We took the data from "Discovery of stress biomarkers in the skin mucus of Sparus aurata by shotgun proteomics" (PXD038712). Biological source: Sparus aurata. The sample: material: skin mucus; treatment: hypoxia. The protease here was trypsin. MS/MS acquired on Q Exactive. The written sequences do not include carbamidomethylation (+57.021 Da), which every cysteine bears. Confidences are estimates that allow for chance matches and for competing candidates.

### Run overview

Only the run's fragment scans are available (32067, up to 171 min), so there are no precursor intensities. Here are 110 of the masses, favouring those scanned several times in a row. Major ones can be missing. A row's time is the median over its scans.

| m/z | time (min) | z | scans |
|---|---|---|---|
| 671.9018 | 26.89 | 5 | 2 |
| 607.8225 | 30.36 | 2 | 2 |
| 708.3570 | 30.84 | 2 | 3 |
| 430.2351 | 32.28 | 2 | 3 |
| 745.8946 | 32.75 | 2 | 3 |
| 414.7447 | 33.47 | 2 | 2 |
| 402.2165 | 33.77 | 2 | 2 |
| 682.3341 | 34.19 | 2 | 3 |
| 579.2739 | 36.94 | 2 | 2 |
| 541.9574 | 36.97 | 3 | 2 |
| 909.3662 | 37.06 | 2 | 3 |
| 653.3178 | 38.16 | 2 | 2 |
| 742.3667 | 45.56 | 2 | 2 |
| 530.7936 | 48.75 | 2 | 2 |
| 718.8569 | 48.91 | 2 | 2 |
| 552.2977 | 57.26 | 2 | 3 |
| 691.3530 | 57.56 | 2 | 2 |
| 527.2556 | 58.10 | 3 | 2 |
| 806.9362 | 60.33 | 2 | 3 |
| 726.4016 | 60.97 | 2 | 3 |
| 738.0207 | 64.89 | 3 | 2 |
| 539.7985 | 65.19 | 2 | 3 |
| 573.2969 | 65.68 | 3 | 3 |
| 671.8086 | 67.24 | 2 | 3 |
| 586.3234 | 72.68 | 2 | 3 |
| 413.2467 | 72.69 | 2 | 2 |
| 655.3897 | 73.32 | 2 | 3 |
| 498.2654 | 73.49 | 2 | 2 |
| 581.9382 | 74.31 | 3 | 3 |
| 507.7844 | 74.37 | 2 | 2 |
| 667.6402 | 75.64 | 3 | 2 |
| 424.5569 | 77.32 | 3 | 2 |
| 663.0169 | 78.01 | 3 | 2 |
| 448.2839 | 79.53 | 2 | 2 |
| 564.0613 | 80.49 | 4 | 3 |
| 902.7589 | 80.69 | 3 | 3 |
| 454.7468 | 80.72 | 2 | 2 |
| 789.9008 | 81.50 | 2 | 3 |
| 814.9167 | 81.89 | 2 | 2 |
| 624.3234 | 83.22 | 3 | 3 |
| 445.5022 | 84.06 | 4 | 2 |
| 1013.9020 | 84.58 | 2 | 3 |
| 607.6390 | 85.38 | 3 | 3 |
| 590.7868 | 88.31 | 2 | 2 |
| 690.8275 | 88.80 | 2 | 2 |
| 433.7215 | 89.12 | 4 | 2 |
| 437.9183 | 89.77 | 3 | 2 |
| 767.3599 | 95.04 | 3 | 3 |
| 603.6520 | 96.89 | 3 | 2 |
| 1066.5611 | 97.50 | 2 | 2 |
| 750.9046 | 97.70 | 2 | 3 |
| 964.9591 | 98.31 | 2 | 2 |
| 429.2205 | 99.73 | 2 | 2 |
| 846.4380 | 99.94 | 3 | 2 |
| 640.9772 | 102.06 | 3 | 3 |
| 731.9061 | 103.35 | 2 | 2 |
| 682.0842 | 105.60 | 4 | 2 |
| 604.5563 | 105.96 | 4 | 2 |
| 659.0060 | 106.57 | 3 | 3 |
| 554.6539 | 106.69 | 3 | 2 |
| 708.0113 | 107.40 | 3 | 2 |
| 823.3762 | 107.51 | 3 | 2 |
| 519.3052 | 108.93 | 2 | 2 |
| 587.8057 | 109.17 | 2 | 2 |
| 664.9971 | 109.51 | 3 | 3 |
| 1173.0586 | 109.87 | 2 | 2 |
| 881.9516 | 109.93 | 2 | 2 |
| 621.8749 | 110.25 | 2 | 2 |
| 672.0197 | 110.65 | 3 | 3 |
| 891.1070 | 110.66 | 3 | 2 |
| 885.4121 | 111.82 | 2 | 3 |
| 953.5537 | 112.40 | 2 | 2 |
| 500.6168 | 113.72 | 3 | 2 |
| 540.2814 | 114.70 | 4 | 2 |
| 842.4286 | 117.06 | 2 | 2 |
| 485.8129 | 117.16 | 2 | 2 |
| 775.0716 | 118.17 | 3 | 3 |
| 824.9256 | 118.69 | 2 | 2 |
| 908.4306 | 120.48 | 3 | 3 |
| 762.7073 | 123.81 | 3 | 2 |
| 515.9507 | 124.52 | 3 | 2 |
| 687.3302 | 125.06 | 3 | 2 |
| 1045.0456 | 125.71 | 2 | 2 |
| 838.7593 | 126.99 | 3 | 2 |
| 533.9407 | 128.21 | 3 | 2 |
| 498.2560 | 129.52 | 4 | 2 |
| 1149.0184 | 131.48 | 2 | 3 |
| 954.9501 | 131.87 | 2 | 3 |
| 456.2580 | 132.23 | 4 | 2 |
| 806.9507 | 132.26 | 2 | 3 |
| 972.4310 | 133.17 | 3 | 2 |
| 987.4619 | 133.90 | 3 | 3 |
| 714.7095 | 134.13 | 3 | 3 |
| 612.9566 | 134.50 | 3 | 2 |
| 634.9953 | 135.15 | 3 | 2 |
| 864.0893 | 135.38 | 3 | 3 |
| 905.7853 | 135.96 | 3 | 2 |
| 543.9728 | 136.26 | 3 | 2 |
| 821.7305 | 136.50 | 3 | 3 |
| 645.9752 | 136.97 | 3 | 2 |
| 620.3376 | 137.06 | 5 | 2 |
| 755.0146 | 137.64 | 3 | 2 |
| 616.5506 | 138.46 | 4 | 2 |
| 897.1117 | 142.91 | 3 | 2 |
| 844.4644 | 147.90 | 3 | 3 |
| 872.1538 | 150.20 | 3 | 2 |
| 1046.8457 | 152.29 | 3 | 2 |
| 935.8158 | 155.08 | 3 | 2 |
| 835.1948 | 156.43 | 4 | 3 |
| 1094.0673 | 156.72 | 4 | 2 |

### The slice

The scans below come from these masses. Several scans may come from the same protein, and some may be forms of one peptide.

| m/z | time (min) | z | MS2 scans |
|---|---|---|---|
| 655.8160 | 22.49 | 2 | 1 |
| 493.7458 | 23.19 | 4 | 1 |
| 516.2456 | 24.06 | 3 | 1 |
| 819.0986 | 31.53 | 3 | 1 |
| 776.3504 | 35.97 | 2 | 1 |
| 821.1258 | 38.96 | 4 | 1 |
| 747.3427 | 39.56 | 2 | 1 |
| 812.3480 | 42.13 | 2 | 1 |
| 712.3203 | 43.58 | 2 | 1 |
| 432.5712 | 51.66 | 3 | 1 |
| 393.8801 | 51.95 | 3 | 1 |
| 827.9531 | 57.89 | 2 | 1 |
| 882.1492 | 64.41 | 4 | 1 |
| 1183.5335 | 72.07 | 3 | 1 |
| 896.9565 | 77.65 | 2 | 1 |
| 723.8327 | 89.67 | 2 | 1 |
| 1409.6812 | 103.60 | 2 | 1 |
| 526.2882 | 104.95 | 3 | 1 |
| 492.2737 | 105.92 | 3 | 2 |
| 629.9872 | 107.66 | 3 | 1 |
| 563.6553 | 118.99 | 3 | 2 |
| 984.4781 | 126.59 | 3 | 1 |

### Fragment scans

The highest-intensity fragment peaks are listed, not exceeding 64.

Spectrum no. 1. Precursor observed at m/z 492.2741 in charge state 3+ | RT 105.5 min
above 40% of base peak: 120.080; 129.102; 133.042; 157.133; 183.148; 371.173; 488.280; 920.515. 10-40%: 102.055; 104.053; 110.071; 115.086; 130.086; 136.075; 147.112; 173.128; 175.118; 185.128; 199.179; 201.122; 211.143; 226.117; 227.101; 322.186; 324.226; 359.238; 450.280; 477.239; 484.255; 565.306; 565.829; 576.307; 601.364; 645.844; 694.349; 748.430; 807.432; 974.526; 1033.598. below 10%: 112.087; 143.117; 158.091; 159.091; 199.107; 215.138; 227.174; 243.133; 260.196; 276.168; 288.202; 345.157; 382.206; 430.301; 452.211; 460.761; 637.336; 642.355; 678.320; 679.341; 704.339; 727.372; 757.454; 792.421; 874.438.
Ions assigned: 102.055 immonium E; 112.087 immonium R-NH3; 120.080 immonium F; 129.102 y1-H2O; 130.086 y1-NH3; 133.042 immonium C(cam); 147.112 y1; 157.133 a2; 185.128 b2; 324.226 int PIL; 345.157 b3; 371.173 int ICP; 450.280 y3; 460.761 y7++; 484.255 int ICPI; 565.306 y4; 565.829 y9++; 637.336 y10-NH3++; 645.844 y10++; 694.349 y5; 807.432 y6; 920.515 y7; 1033.598 y8
Candidate: AICPILLEDFRK
Reliability: firm
Runners-up: n/a
Source protein: Integrator complex subunit 11 (INTS11, A0A671THM5)

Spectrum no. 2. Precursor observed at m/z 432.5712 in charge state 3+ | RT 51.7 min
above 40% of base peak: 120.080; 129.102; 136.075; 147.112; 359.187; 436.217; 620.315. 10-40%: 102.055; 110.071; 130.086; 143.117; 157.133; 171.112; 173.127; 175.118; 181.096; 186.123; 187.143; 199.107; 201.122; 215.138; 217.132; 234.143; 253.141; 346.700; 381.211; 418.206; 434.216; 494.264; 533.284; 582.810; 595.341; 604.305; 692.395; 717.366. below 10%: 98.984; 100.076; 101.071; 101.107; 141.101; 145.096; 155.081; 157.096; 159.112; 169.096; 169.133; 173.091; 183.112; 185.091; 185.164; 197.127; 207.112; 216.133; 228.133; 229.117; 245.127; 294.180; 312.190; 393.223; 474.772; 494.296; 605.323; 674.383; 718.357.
Ions assigned: 101.107 a1; 120.080 immonium F; 129.102 y1-H2O; 130.086 y1-NH3; 136.075 immonium Y; 141.101 int PA-CO; 147.112 y1; 157.096 int SP-CO; 169.096 int PA; 171.112 int PT-CO; 181.096 int PT-H2O; 185.091 int SP; 187.143 int TI-CO; 197.127 int TI-H2O; 199.107 int PT; 215.138 int TI; 216.133 y2-H2O; 234.143 y2; 294.180 int PTI-H2O; 312.190 int PTI; 346.700 y6++; 381.211 y3; 418.206 b4-H2O; 436.217 b4; 494.296 y4; 595.341 y5; 604.305 b6; 674.383 y6-H2O; 692.395 y6
Candidate: KYGSPAPTIFSK
Reliability: firm
Runners-up: n/a
Source protein: Histidine triad nucleotide binding protein 2 (HINT2, A0A671UHA4)

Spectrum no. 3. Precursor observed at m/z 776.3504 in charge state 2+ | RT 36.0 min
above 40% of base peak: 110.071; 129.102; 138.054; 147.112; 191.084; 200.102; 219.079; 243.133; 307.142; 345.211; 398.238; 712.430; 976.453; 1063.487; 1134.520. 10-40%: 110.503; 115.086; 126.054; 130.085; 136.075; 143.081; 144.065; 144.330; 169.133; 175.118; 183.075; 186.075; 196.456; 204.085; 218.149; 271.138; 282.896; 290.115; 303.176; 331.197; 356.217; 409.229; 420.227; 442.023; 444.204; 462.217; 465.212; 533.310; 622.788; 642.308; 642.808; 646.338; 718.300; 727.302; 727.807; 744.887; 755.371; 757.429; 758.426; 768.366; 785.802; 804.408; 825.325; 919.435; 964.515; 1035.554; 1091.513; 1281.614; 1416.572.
Ions assigned: 129.102 y1-H2O; 130.085 y1-NH3; 147.112 y1; 191.084 a2; 218.149 y2; 219.079 b2; 271.138 int AQA; 290.115 b3; 444.204 y4-H2O; 462.217 y4; 622.788 y13-H2O++; 646.338 y6; 804.408 y8; 919.435 y9; 976.453 y10; 1063.487 y11; 1134.520 y12
Candidate: SMAQASGDSAALDEAK
Reliability: firm
Runners-up: n/a
Source protein: NODAL modulator 1 (NOMO2, A0A671U6Y2)

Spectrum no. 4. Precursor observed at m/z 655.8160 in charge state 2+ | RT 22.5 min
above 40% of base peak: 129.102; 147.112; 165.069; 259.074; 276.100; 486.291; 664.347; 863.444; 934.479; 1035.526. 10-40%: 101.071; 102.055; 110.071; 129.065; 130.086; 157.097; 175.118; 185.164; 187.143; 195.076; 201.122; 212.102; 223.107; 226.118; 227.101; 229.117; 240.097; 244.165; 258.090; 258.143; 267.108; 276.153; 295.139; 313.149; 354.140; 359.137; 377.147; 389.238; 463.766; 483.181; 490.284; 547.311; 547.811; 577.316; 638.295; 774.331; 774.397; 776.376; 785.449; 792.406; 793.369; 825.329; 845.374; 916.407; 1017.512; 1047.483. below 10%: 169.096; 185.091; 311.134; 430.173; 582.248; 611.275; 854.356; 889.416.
Ions assigned: 101.071 immonium Q; 102.055 immonium E; 110.071 immonium H; 129.102 y1-H2O; 130.086 y1-NH3; 147.112 y1; 354.140 b3; 389.238 y3; 483.181 b4; 486.291 y4; 582.248 b5; 825.329 b7
Candidate: SEHEVQDPELK
Reliability: fair
Runners-up: SEHEVQDPLEK (speculative)
Source protein: Proliferation-associated 2G4, a (PA2G4, A0A671WCM6), if the peptide is right
Another precursor seems to contribute: RAEAGSSDAAPSSDGSLDAAK (3+, m/z 654.97): 774.331 b8; 776.376 y8; 845.374 b9; 916.407 b10; 1047.483 y11

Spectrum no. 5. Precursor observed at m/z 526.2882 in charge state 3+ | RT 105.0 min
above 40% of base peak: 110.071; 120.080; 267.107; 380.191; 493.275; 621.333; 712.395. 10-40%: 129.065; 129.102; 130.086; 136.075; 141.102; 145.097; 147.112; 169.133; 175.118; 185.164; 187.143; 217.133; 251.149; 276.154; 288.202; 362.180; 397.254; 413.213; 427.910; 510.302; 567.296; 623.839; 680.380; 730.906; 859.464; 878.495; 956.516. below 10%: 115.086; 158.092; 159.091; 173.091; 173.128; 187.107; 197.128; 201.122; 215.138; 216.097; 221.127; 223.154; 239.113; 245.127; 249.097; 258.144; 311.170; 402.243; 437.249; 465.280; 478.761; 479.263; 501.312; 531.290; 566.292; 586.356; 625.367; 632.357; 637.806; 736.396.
Ions assigned: 110.071 immonium H; 120.080 immonium F; 129.102 y1-H2O; 130.086 y1-NH3; 147.112 y1; 187.107 int SV; 217.133 int PF-CO; 223.154 int LH-CO; 239.113 a2; 245.127 int PF; 249.097 b2-H2O; 251.149 int LH; 258.144 y2-H2O; 267.107 b2; 276.154 y2; 311.170 b5++; 362.180 b3-H2O; 380.191 b3; 413.213 y3; 437.249 int SVLH; 465.280 a4; 478.761 y8++; 479.263 int VLHE; 493.275 b4; 621.333 b5; 625.367 y5; 712.395 y6; 859.464 y7; 956.516 y8
Candidate: HELLQPFSVLHEK
Reliability: firm
Runners-up: n/a
Source protein: Proliferation-associated 2G4, a (PA2G4, A0A671WCM6)

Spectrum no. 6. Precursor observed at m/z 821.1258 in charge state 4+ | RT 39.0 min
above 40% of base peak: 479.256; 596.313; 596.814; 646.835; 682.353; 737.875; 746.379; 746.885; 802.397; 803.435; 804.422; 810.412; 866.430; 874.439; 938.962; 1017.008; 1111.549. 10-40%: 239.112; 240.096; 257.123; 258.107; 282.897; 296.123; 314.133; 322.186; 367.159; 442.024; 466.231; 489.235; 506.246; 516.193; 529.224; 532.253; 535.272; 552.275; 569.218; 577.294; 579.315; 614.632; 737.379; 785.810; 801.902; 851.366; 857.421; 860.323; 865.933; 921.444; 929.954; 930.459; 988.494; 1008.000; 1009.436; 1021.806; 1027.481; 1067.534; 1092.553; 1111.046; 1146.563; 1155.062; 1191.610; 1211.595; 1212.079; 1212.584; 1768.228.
Ions assigned: 240.096 int EQ-H2O; 257.123 int QQ; 258.107 int EQ; 296.123 int PDT-H2O; 314.133 int PDT; 479.256 y8++; 516.193 b5; 529.224 int PDTAGS; 569.218 b6-H2O; 596.313 y10++; 596.814 y10++ isotope; 646.835 y11++; 682.353 y12++; 737.379 y13-H2O++; 737.875 y13-NH3++; 746.379 y13++; 746.885 y13++ isotope; 801.902 y14-NH3++; 802.397 y14-NH3++ isotope; 810.412 y14++; 860.323 b9; 865.933 y15-NH3++; 866.430 y15-NH3++ isotope; 874.439 y15++; 929.954 y16-H2O++; 930.459 y16-H2O++ isotope; 938.962 y16++; 988.494 y17++; 1008.000 y18-H2O++; 1017.008 y18++; 1067.534 y19++; 1111.046 y20++; 1111.549 y20++ isotope; 1191.610 y10
Candidate: SDPDTAGSENSSTGVEQQQATPHPSLEAERR
Reliability: good
Runners-up: n/a
Source protein: GRIP and coiled-coil domain-containing protein 1 (GCC1, A0A671UDI2)

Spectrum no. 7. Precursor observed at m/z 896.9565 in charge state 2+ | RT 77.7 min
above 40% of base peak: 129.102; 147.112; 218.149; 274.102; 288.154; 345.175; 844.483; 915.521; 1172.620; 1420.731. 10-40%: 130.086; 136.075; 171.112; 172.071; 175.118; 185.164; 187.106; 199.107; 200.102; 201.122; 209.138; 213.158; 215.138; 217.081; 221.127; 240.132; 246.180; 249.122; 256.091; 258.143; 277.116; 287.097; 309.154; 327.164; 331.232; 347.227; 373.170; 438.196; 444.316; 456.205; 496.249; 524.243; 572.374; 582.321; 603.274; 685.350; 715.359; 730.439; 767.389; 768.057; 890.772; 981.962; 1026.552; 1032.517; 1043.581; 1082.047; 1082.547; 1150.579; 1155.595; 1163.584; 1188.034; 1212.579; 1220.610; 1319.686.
Ions assigned: 129.102 y1-H2O; 130.086 y1-NH3; 147.112 y1; 172.071 int NG; 200.102 int QA; 201.122 y2-NH3; 217.081 b2; 218.149 y2; 221.127 int TF-CO; 240.132 int GVT-H2O; 249.122 int TF; 256.091 b3-H2O; 258.143 int GVT; 274.102 b3; 277.116 int FE; 331.232 y3; 345.175 a4; 373.170 b4; 444.316 y4; 456.205 b5-H2O; 572.374 y5; 603.274 b6-H2O; 730.439 y7; 844.483 y8; 915.521 y9; 1026.552 y10-NH3; 1043.581 y10; 1155.595 y11-NH3; 1172.620 y11; 1319.686 y12; 1420.731 y13
Candidate: TDGVTFEQANGTQIIAK
Reliability: firm
Runners-up: n/a
Source protein: Phospholipase A2-activating protein (PLAA, A0A671YXC1)

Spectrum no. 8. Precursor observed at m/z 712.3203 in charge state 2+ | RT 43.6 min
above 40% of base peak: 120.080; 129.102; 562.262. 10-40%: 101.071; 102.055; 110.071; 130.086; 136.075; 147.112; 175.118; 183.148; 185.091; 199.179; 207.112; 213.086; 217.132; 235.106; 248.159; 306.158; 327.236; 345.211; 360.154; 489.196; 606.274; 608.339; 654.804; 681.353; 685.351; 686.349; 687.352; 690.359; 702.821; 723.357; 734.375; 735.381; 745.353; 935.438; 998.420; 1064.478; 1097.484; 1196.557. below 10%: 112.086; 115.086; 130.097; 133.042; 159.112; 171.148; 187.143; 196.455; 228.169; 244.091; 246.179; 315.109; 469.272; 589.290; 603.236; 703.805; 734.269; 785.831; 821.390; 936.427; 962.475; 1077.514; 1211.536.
Ions assigned: 102.055 immonium E; 120.080 immonium F; 129.102 y1-H2O; 130.086 y1-NH3; 133.042 immonium C(cam); 147.112 y1; 185.091 a2; 213.086 b2; 244.091 int EN; 248.159 y2; 315.109 int PGC; 360.154 b3; 489.196 b4; 562.262 y5; 603.236 b5; 606.274 y10++; 654.804 y11++; 690.359 y6; 703.805 p-NH3++; 734.269 b6; 821.390 y7; 935.438 y8; 1064.478 y9; 1211.536 y10
Candidate: DPFENMKPGCTK
Reliability: firm
Runners-up: n/a
Source protein: Zinc finger protein 185 with LIM domain (znf185, A0A671VRK1)

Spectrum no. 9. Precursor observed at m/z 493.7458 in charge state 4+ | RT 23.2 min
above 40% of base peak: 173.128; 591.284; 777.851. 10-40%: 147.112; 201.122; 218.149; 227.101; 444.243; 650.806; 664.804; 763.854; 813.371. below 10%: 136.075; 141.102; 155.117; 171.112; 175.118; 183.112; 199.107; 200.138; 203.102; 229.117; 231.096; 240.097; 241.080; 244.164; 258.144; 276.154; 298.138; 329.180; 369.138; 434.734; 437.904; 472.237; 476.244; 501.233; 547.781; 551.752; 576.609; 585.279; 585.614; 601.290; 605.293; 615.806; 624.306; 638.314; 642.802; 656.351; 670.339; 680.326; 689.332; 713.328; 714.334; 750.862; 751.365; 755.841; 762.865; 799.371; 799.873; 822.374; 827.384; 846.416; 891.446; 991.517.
Ions assigned: 147.112 y1; 171.112 int TP-CO; 173.128 a2; 183.112 b2-H2O; 199.107 int TP; 200.138 y2-H2O; 201.122 b2; 203.102 int TE-CO; 218.149 y2; 227.101 int PE; 229.117 int VE; 231.096 int TE; 298.138 int PEA; 329.180 y3-H2O; 437.904 y11+++; 444.243 y4; 476.244 y12+++; 585.614 b15+++; 591.284 y15+++; 601.290 b10++; 624.306 y16+++; 656.351 y11++; 670.339 y6; 762.865 y13-NH3++; 827.384 y14-NH3++
Candidate: TVTEDDRRVETPEPEAK
Reliability: firm
Runners-up: n/a
Source protein: Zinc finger protein 185 with LIM domain (znf185, A0A671VRK1)

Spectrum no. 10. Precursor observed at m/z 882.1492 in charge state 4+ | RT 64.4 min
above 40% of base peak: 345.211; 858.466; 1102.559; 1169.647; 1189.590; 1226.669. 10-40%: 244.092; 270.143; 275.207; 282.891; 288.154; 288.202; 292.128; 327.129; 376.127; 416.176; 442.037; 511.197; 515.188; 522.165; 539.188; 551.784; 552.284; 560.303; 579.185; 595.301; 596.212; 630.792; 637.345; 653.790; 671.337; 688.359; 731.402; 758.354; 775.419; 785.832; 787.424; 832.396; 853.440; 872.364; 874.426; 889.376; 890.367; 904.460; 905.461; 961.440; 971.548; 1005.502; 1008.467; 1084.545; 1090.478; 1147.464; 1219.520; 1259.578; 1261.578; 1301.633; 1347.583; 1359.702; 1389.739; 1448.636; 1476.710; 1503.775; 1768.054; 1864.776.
Ions assigned: 270.143 b3-H2O; 288.154 b3; 345.211 y3; 416.176 int ETAN; 551.784 y10++; 595.301 y11++; 775.419 y7; 832.396 b7; 904.460 y8; 961.440 b8; 1005.502 y9; 1084.545 y10-H2O; 1090.478 b9; 1102.559 y10; 1189.590 y11; 1219.520 b10; 1347.583 b11; 1448.636 b12; 1864.776 b16
Candidate: SLSMQREEEEQTDETANETQSPTETDTLPTK
Reliability: good
Runners-up: n/a
Source protein: Zinc finger protein 185 with LIM domain (znf185, A0A671VRK1)
Another precursor seems to contribute: M(+15.99)GGNYGPTIAVQNEAVK (2+, m/z 882.93): 376.127 b4; 539.188 b5; 560.303 y5; 596.212 b6; 688.359 y6; 787.424 y7; 858.466 y8; 971.548 y9; 1169.647 y11; 1226.669 y12; 1389.739 y13; 1503.775 y14

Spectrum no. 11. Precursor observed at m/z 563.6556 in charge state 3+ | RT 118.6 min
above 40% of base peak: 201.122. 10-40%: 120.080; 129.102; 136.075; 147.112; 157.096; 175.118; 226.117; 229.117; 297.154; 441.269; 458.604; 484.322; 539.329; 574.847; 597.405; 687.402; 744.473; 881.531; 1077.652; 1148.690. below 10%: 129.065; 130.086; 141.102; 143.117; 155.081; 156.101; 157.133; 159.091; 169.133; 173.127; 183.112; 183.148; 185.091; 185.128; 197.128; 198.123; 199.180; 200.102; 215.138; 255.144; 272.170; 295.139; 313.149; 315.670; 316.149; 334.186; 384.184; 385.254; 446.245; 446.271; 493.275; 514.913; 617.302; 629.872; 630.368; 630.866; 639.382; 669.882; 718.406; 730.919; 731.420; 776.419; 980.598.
Ions assigned: 120.080 immonium F; 157.096 int SP-CO; 169.133 int PV-CO; 175.118 y1; 185.091 int SP; 197.128 int PV; 198.123 int PQ-CO; 200.102 int QA; 201.122 a2; 226.117 int PQ; 229.117 b2; 255.144 y2-NH3; 272.170 y2; 295.139 int SPQ-H2O; 297.154 int PQA; 313.149 int SPQ; 316.149 b3; 334.186 int PVH; 384.184 int SPQA; 385.254 y3; 441.269 y7++; 458.604 y12+++; 484.322 y4; 493.275 int PQAPV; 539.329 y9++; 574.847 y10++; 597.405 y5; 630.368 y11-NH3++; 630.866 y11-NH3++ isotope; 687.402 y12++; 730.919 y13++; 731.420 y13++ isotope; 744.473 y6; 881.531 y7; 980.598 y8; 1077.652 y9; 1148.690 y10
Candidate: DISPQAPVHFLVIPR
Reliability: firm
Runners-up: n/a
Source protein: Histidine triad nucleotide binding protein 2 (HINT2, A0A671UHA4)

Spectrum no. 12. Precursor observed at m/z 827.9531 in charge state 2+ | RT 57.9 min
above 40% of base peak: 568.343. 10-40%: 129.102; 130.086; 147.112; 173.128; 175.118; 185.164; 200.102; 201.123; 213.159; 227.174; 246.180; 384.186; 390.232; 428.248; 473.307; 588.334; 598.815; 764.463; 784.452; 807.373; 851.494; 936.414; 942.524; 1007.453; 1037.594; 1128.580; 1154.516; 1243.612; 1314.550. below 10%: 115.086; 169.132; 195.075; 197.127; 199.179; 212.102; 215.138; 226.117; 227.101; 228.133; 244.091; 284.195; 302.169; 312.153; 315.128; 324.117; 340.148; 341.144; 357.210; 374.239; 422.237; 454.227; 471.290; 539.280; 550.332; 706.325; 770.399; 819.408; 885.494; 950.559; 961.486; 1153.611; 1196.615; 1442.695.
Ions assigned: 129.102 y1-H2O; 130.086 y1-NH3; 147.112 y1; 173.128 a2; 201.123 b2; 246.180 y2; 302.169 b3; 357.210 y3-NH3; 374.239 y3; 422.237 int VPPQ; 471.290 y4; 568.343 y5; 764.463 y7; 851.494 y8; 950.559 y9; 1037.594 y10
Candidate: SITSTQSVSPVPPQVK
Reliability: firm
Runners-up: n/a
Source protein: Ubiquitin C-terminal hydrolase L3 (LMO7, A0A671UVV9)

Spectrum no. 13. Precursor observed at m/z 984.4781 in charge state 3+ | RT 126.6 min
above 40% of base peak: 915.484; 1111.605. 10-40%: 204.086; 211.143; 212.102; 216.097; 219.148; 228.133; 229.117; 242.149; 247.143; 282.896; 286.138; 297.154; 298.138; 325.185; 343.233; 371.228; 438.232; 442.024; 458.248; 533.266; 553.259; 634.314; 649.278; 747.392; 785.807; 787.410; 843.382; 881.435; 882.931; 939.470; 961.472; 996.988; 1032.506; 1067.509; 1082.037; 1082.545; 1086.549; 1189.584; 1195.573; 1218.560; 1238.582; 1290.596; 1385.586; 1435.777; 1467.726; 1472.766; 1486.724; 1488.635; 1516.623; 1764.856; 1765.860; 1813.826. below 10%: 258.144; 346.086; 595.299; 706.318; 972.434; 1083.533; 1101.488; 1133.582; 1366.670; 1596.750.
Ions assigned: 216.097 int TGG; 286.138 int TPS; 325.185 int PNI; 458.248 y9++; 533.266 y5; 634.314 y6; 649.278 b12-NH3++; 747.392 y7; 915.484 y9; 1067.509 b20++; 1111.605 y11; 1385.586 b13; 1435.777 y14; 1488.635 a14; 1516.623 b14
Candidate: RSEFFETGGSESAMPNIPVPAITPSSSR
Reliability: good
Runners-up: n/a
Source protein: Ubiquitin C-terminal hydrolase L3 (LMO7, A0A671UVV9)

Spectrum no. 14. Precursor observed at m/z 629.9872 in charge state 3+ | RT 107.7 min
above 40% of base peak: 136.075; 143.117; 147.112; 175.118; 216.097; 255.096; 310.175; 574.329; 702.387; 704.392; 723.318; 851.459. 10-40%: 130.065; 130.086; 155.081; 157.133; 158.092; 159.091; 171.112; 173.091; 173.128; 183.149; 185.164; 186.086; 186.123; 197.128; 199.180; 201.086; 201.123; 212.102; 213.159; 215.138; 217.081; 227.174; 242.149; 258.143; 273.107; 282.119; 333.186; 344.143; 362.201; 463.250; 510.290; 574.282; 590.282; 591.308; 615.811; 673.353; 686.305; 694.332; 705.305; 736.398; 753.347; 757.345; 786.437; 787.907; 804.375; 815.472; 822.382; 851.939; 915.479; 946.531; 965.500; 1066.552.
Ions assigned: 130.086 y1-NH3; 147.112 y1; 159.091 immonium W; 173.091 y3-NH3++; 258.143 y2-NH3; 282.119 b3; 362.201 y3; 463.250 y4; 574.282 y5-NH3; 591.308 y5; 704.392 y6; 705.305 b7-H2O; 723.318 b7; 804.375 b8-H2O; 822.382 b8; 851.459 y7; 1066.552 y9
Candidate: GHSPWTGVSQFLQTSQK
Reliability: good
Runners-up: n/a
Source protein: ethanolamine-phosphate cytidylyltransferase (PCYT2, A0A671TMN2)

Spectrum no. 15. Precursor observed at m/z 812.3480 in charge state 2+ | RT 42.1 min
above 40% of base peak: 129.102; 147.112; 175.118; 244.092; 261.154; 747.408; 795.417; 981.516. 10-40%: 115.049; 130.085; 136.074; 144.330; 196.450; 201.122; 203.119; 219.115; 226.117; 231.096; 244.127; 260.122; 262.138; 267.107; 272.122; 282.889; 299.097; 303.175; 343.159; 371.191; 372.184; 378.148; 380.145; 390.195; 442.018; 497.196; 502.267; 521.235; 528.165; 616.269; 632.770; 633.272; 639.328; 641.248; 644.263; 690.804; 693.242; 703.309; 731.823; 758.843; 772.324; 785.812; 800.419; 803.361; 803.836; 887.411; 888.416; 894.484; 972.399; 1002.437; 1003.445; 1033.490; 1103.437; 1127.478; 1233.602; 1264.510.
Ions assigned: 129.102 y1-H2O; 130.085 y1-NH3; 147.112 y1; 231.096 b2; 244.127 y2-NH3; 261.154 y2; 372.184 y3-H2O; 378.148 b6-NH3++; 390.195 y3; 497.196 b4; 521.235 y4; 616.269 a5; 632.770 y10++; 633.272 y10++ isotope; 644.263 b5; 772.324 b6; 972.399 b8; 1103.437 b9; 1127.478 y9
Candidate: TEEHFQEAMMENK
Reliability: good
Runners-up: n/a
Source protein: 45 kDa calcium-binding protein (SDF4, A0A671TYE4)

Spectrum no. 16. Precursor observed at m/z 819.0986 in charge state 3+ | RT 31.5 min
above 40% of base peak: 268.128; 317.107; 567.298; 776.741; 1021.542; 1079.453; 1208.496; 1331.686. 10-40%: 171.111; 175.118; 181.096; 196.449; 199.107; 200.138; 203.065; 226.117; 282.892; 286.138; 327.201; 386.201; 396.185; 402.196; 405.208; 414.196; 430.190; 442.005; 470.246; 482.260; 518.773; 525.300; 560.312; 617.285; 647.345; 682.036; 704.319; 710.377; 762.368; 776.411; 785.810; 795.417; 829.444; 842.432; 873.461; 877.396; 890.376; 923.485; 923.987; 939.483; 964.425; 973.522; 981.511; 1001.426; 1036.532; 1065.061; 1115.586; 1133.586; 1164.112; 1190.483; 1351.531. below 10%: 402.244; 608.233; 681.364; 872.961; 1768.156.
Ions assigned: 171.111 int PT-CO; 175.118 y1; 181.096 int PT-H2O; 199.107 int PT; 226.117 b3; 268.128 int PTS-H2O; 286.138 int PTS; 327.201 int PTK; 386.201 a5; 396.185 b5-H2O; 405.208 y3; 414.196 b5; 470.246 y8++; 482.260 int PTSPV; 518.773 y9++; 525.300 int PTKPT; 567.298 y10++; 617.285 y5; 710.377 b15++; 776.411 y22+++; 776.741 y22+++ isotope; 829.444 y15++; 842.432 y7; 872.961 y16++; 873.461 y16++ isotope; 923.485 y17++; 923.987 y17++ isotope; 939.483 y8; 1021.542 y19++; 1036.532 y9; 1065.061 y20++; 1115.586 y21++; 1133.586 y10; 1164.112 y22++; 1331.686 y12
Candidate: GAPTSPVTSPTKPTPPPPKPDTER
Reliability: firm
Runners-up: n/a
Source protein: Zinc finger protein 185 with LIM domain (znf185, A0A671VRK1)

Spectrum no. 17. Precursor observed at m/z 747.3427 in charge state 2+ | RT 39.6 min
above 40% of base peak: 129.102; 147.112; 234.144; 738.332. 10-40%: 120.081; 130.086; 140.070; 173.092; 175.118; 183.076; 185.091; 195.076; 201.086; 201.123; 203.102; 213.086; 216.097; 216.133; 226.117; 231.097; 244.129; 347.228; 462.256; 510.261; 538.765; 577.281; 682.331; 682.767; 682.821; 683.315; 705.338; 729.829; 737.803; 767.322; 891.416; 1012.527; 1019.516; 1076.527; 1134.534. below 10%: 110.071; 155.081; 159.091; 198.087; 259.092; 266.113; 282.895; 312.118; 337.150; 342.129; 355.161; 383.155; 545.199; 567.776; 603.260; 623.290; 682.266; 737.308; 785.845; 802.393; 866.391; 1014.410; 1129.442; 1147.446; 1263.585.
Ions assigned: 129.102 y1-H2O; 130.086 y1-NH3; 147.112 y1; 159.091 immonium W; 201.123 int LS; 203.102 a2; 213.086 b2-H2O; 216.133 y2-H2O; 231.097 b2; 234.144 y2; 244.129 int DK; 342.129 b3-H2O; 347.228 y3; 462.256 y4; 510.261 y8++; 545.199 int WQDD; 567.776 y9++; 577.281 y5; 603.260 b5; 623.290 y10-H2O++; 682.821 y11++; 705.338 y6; 738.332 p-H2O++; 891.416 y7; 1014.410 b8-H2O; 1019.516 y8; 1129.442 b9-H2O; 1134.534 y9; 1147.446 b9; 1263.585 y10
Candidate: ETEDKWQDDLSK
Reliability: firm
Runners-up: n/a
Source protein: Ubiquitin C-terminal hydrolase L3 (LMO7, A0A671UVV9)

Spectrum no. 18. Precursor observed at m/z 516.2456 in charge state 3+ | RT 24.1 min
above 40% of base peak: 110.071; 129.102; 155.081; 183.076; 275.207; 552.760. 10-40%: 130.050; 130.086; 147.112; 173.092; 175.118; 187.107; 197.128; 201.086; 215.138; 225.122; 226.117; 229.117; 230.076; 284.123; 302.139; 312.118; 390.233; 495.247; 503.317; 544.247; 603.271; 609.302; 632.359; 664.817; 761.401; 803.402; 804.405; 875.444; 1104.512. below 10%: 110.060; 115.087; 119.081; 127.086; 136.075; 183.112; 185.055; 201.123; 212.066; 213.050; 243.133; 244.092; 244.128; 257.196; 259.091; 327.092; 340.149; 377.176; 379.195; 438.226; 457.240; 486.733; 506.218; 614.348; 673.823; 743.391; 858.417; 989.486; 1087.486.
Ions assigned: 129.102 y1-H2O; 130.086 y1-NH3; 147.112 y1; 173.092 a2; 183.076 b2-H2O; 187.107 y3-NH3++; 201.086 b2; 201.123 int LD-CO; 215.138 int EL-CO; 225.122 int EL-H2O; 229.117 int LD; 230.076 int DN; 243.133 int EL; 244.092 int NE; 244.128 int DK; 257.196 y2-H2O; 259.091 int EE; 275.207 y2; 312.118 b3-H2O; 390.233 y3; 438.226 y7++; 486.733 y8-NH3++; 495.247 y8++; 503.317 y4; 544.247 y9-NH3++; 552.760 y9++; 609.302 y10++; 614.348 y5-H2O; 632.359 y5; 664.817 y11-H2O++; 673.823 y11++; 743.391 y6-H2O; 761.401 y6; 858.417 y7-NH3; 875.444 y7; 989.486 y8; 1087.486 y9-NH3; 1104.512 y9
Candidate: EAELDNNEELDKK
Reliability: firm
Runners-up: n/a
Source protein: Lissencephaly-1 homolog (pafah1b1, A0A671X6F5)
Another precursor seems to contribute: ASRYPIDHPESDR (3+, m/z 514.91): 175.118 y1; 377.176 y3; 506.218 y4; 603.271 y5; 803.402 b7

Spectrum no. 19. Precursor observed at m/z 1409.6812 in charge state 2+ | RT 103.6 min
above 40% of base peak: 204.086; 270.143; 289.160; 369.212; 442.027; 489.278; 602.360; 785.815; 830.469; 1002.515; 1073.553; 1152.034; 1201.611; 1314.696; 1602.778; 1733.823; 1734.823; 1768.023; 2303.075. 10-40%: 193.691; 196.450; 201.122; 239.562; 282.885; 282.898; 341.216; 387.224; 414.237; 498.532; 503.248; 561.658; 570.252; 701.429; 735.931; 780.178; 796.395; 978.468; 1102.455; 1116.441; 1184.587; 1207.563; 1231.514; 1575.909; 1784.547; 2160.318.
Ions assigned: 201.122 b2; 270.143 b3-H2O; 289.160 y2; 369.212 b4-H2O; 387.224 b4; 489.278 y4; 570.252 int PGSQAE; 602.360 y5; 701.429 y6; 830.469 y7; 1002.515 y9; 1073.553 y10; 1152.034 y21++; 1184.587 y11-NH3; 1201.611 y11; 1207.563 y22-NH3++; 1314.696 y12; 1602.778 y14; 1733.823 y15; 1734.823 y15 isotope; 2303.075 y21
Candidate: VTSVQPGSQAEMCQLQAGDEVLTVNR picked at isotope +1
Reliability: firm
Runners-up: n/a
Source protein: Ubiquitin C-terminal hydrolase L3 (LMO7, A0A671UVV9)

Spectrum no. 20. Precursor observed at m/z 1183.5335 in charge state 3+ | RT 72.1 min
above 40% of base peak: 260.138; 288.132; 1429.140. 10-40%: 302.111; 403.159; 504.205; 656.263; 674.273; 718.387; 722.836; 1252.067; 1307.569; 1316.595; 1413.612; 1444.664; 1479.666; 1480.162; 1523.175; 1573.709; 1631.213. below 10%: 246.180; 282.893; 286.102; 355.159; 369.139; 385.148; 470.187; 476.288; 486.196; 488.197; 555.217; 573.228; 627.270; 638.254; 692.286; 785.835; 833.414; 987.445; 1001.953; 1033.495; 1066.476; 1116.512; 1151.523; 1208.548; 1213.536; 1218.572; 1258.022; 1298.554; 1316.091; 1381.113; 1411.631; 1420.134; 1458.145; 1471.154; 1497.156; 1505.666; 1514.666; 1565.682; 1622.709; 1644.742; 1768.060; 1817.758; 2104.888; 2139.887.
Ions assigned: 246.180 y2; 260.138 a2; 288.132 b2; 302.111 int WD; 355.159 int PEQ; 385.148 b3-H2O; 403.159 b3; 476.288 y4; 486.196 b4-H2O; 504.205 b4; 573.228 b5-H2O; 627.270 int PEQSNA; 674.273 b6-H2O; 692.286 b6; 718.387 y6; 722.836 y13++; 833.414 y7; 1001.953 y18++; 1033.495 y9; 1066.476 y19++; 1151.523 y21++; 1208.548 y22++; 1218.572 y11; 1252.067 y23++; 1307.569 y24-NH3++; 1316.091 y24++; 1316.595 y24++ isotope; 1420.134 y26-H2O++; 1429.140 y26++; 1444.664 y13; 1471.154 y27-NH3++; 1479.666 y27++; 1480.162 y27++ isotope; 1514.666 y28-NH3++; 1523.175 y28++; 1573.709 y14; 1622.709 y30-NH3++; 1631.213 y30++; 1644.742 y15; 2104.888 b19
Candidate: TWDTSTPEQSNAVESRDAEPEGQAEDQNMVVK
Reliability: firm
Runners-up: n/a
Source protein: Zinc finger protein 185 with LIM domain (znf185, A0A671VRK1)

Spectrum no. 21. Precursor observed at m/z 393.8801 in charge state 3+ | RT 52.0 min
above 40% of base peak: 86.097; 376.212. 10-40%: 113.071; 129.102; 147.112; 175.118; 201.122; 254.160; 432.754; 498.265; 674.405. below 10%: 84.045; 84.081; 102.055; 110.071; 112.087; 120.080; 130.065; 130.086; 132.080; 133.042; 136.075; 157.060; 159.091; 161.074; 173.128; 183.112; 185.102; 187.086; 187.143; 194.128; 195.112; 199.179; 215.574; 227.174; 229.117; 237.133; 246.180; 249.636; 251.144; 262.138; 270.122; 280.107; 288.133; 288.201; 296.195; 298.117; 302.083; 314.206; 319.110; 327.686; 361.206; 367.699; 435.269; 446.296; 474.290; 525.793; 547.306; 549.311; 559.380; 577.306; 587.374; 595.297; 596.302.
Ions assigned: 84.045 immonium E-H2O; 86.097 immonium L/I; 102.055 a1; 112.087 immonium R-NH3; 159.091 immonium W; 175.118 y1; 195.112 int PP; 249.636 y4++; 251.144 y6+++; 254.160 int PR; 288.133 a2; 298.117 b2-H2O; 327.686 y5++; 367.699 y6-NH3++; 376.212 y6++; 432.754 y7++; 498.265 y4; 525.793 y8++; 577.306 int PRPPE
Candidate: EWIPRPPER
Reliability: firm
Runners-up: n/a
Source protein: Lissencephaly-1 homolog (pafah1b1, A0A671X6F5)

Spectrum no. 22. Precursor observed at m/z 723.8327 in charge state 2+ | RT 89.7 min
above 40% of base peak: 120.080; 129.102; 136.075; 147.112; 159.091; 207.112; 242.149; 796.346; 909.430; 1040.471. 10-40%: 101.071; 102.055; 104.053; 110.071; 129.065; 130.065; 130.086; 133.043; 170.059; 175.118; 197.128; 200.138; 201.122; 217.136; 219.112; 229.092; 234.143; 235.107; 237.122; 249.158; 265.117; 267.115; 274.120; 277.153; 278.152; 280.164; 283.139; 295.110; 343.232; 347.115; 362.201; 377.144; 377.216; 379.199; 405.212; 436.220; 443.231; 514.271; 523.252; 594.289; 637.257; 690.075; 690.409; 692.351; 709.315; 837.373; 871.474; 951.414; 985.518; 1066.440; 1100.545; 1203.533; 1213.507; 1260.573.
Ions assigned: 120.080 immonium F; 133.043 immonium C(cam); 159.091 immonium W; 175.118 y1; 347.115 b2; 443.231 y4; 514.271 y5; 871.474 y8; 985.518 y9; 1100.545 y10; 1260.573 y11
Candidate: WCDNFPIANGPR
Reliability: firm
Runners-up: n/a
Source protein: Carbonic anhydrase (LOC115570135, A0A671WE83)
Another precursor seems to contribute: GALYMISDASGTMK (2+, m/z 722.84): 129.065 b2; 147.112 y1; 242.149 b3; 278.152 y2; 379.199 y3; 405.212 b4; 436.220 y4; 523.252 y5; 594.289 y6; 709.315 y7; 796.346 y8; 909.430 y9; 1040.471 y10; 1203.533 y11

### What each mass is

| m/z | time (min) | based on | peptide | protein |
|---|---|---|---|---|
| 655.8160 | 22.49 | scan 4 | SEHEVQDPELK (uncertain) | PA2G4, if the peptide is right |
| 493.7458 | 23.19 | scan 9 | TVTEDDRRVETPEPEAK | znf185 |
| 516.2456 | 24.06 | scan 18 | EAELDNNEELDKK | pafah1b1 |
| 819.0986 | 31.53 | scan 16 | GAPTSPVTSPTKPTPPPPKPDTER | znf185 |
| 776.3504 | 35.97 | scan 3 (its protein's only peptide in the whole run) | SMAQASGDSAALDEAK | NOMO2 (rests on one peptide) |
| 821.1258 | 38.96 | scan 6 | SDPDTAGSENSSTGVEQQQATPHPSLEAERR | GCC1 |
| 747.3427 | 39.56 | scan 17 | ETEDKWQDDLSK | LMO7 |
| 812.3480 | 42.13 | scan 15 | TEEHFQEAMMENK | SDF4 |
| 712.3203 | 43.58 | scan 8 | DPFENMKPGCTK | znf185 |
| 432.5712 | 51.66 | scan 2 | KYGSPAPTIFSK | HINT2 |
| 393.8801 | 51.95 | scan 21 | EWIPRPPER | pafah1b1 |
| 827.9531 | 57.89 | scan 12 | SITSTQSVSPVPPQVK | LMO7 |
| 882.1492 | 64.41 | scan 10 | SLSMQREEEEQTDETANETQSPTETDTLPTK | znf185 |
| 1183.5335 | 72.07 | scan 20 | TWDTSTPEQSNAVESRDAEPEGQAEDQNMVVK | znf185 |
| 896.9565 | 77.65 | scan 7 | TDGVTFEQANGTQIIAK | PLAA |
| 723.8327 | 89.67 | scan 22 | WCDNFPIANGPR | Carbonic anhydrase (A0A671WE83) |
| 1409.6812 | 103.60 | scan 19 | VTSVQPGSQAEMCQLQAGDEVLTVNR picked at isotope +1 | LMO7 |
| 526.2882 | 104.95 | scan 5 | HELLQPFSVLHEK | PA2G4 |
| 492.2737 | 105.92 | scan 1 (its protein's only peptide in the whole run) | AICPILLEDFRK | INTS11 (rests on one peptide) |
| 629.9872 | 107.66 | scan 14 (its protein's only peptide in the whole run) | GHSPWTGVSQFLQTSQK | PCYT2 (rests on one peptide) |
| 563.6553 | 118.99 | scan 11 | DISPQAPVHFLVIPR | HINT2 |
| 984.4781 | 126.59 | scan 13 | RSEFFETGGSESAMPNIPVPAITPSSSR | LMO7 |

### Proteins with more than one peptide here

- Scans 2 and 11: 2 peptides of Histidine triad nucleotide binding protein 2 (HINT2, A0A671UHA4). These scans cover residues 48-59 and 81-95 of its 164 residues.
- Scans 8, 9, 10, 16 and 20: 5 peptides of Zinc finger protein 185 with LIM domain (znf185, A0A671VRK1). These scans cover residues 54-77, 272-283, 763-793, 902-933 and 1008-1024 of its 1139 residues.
- Scans 12, 13, 17 and 19: 4 peptides of Ubiquitin C-terminal hydrolase L3 (LMO7, A0A671UVV9). These scans cover residues 353-364, 693-708, 756-781 and 883-910 of its 1410 residues.
- Scans 18 and 21: 2 peptides of Lissencephaly-1 homolog (pafah1b1, A0A671X6F5). These scans cover residues 34-46 and 93-101 of its 410 residues.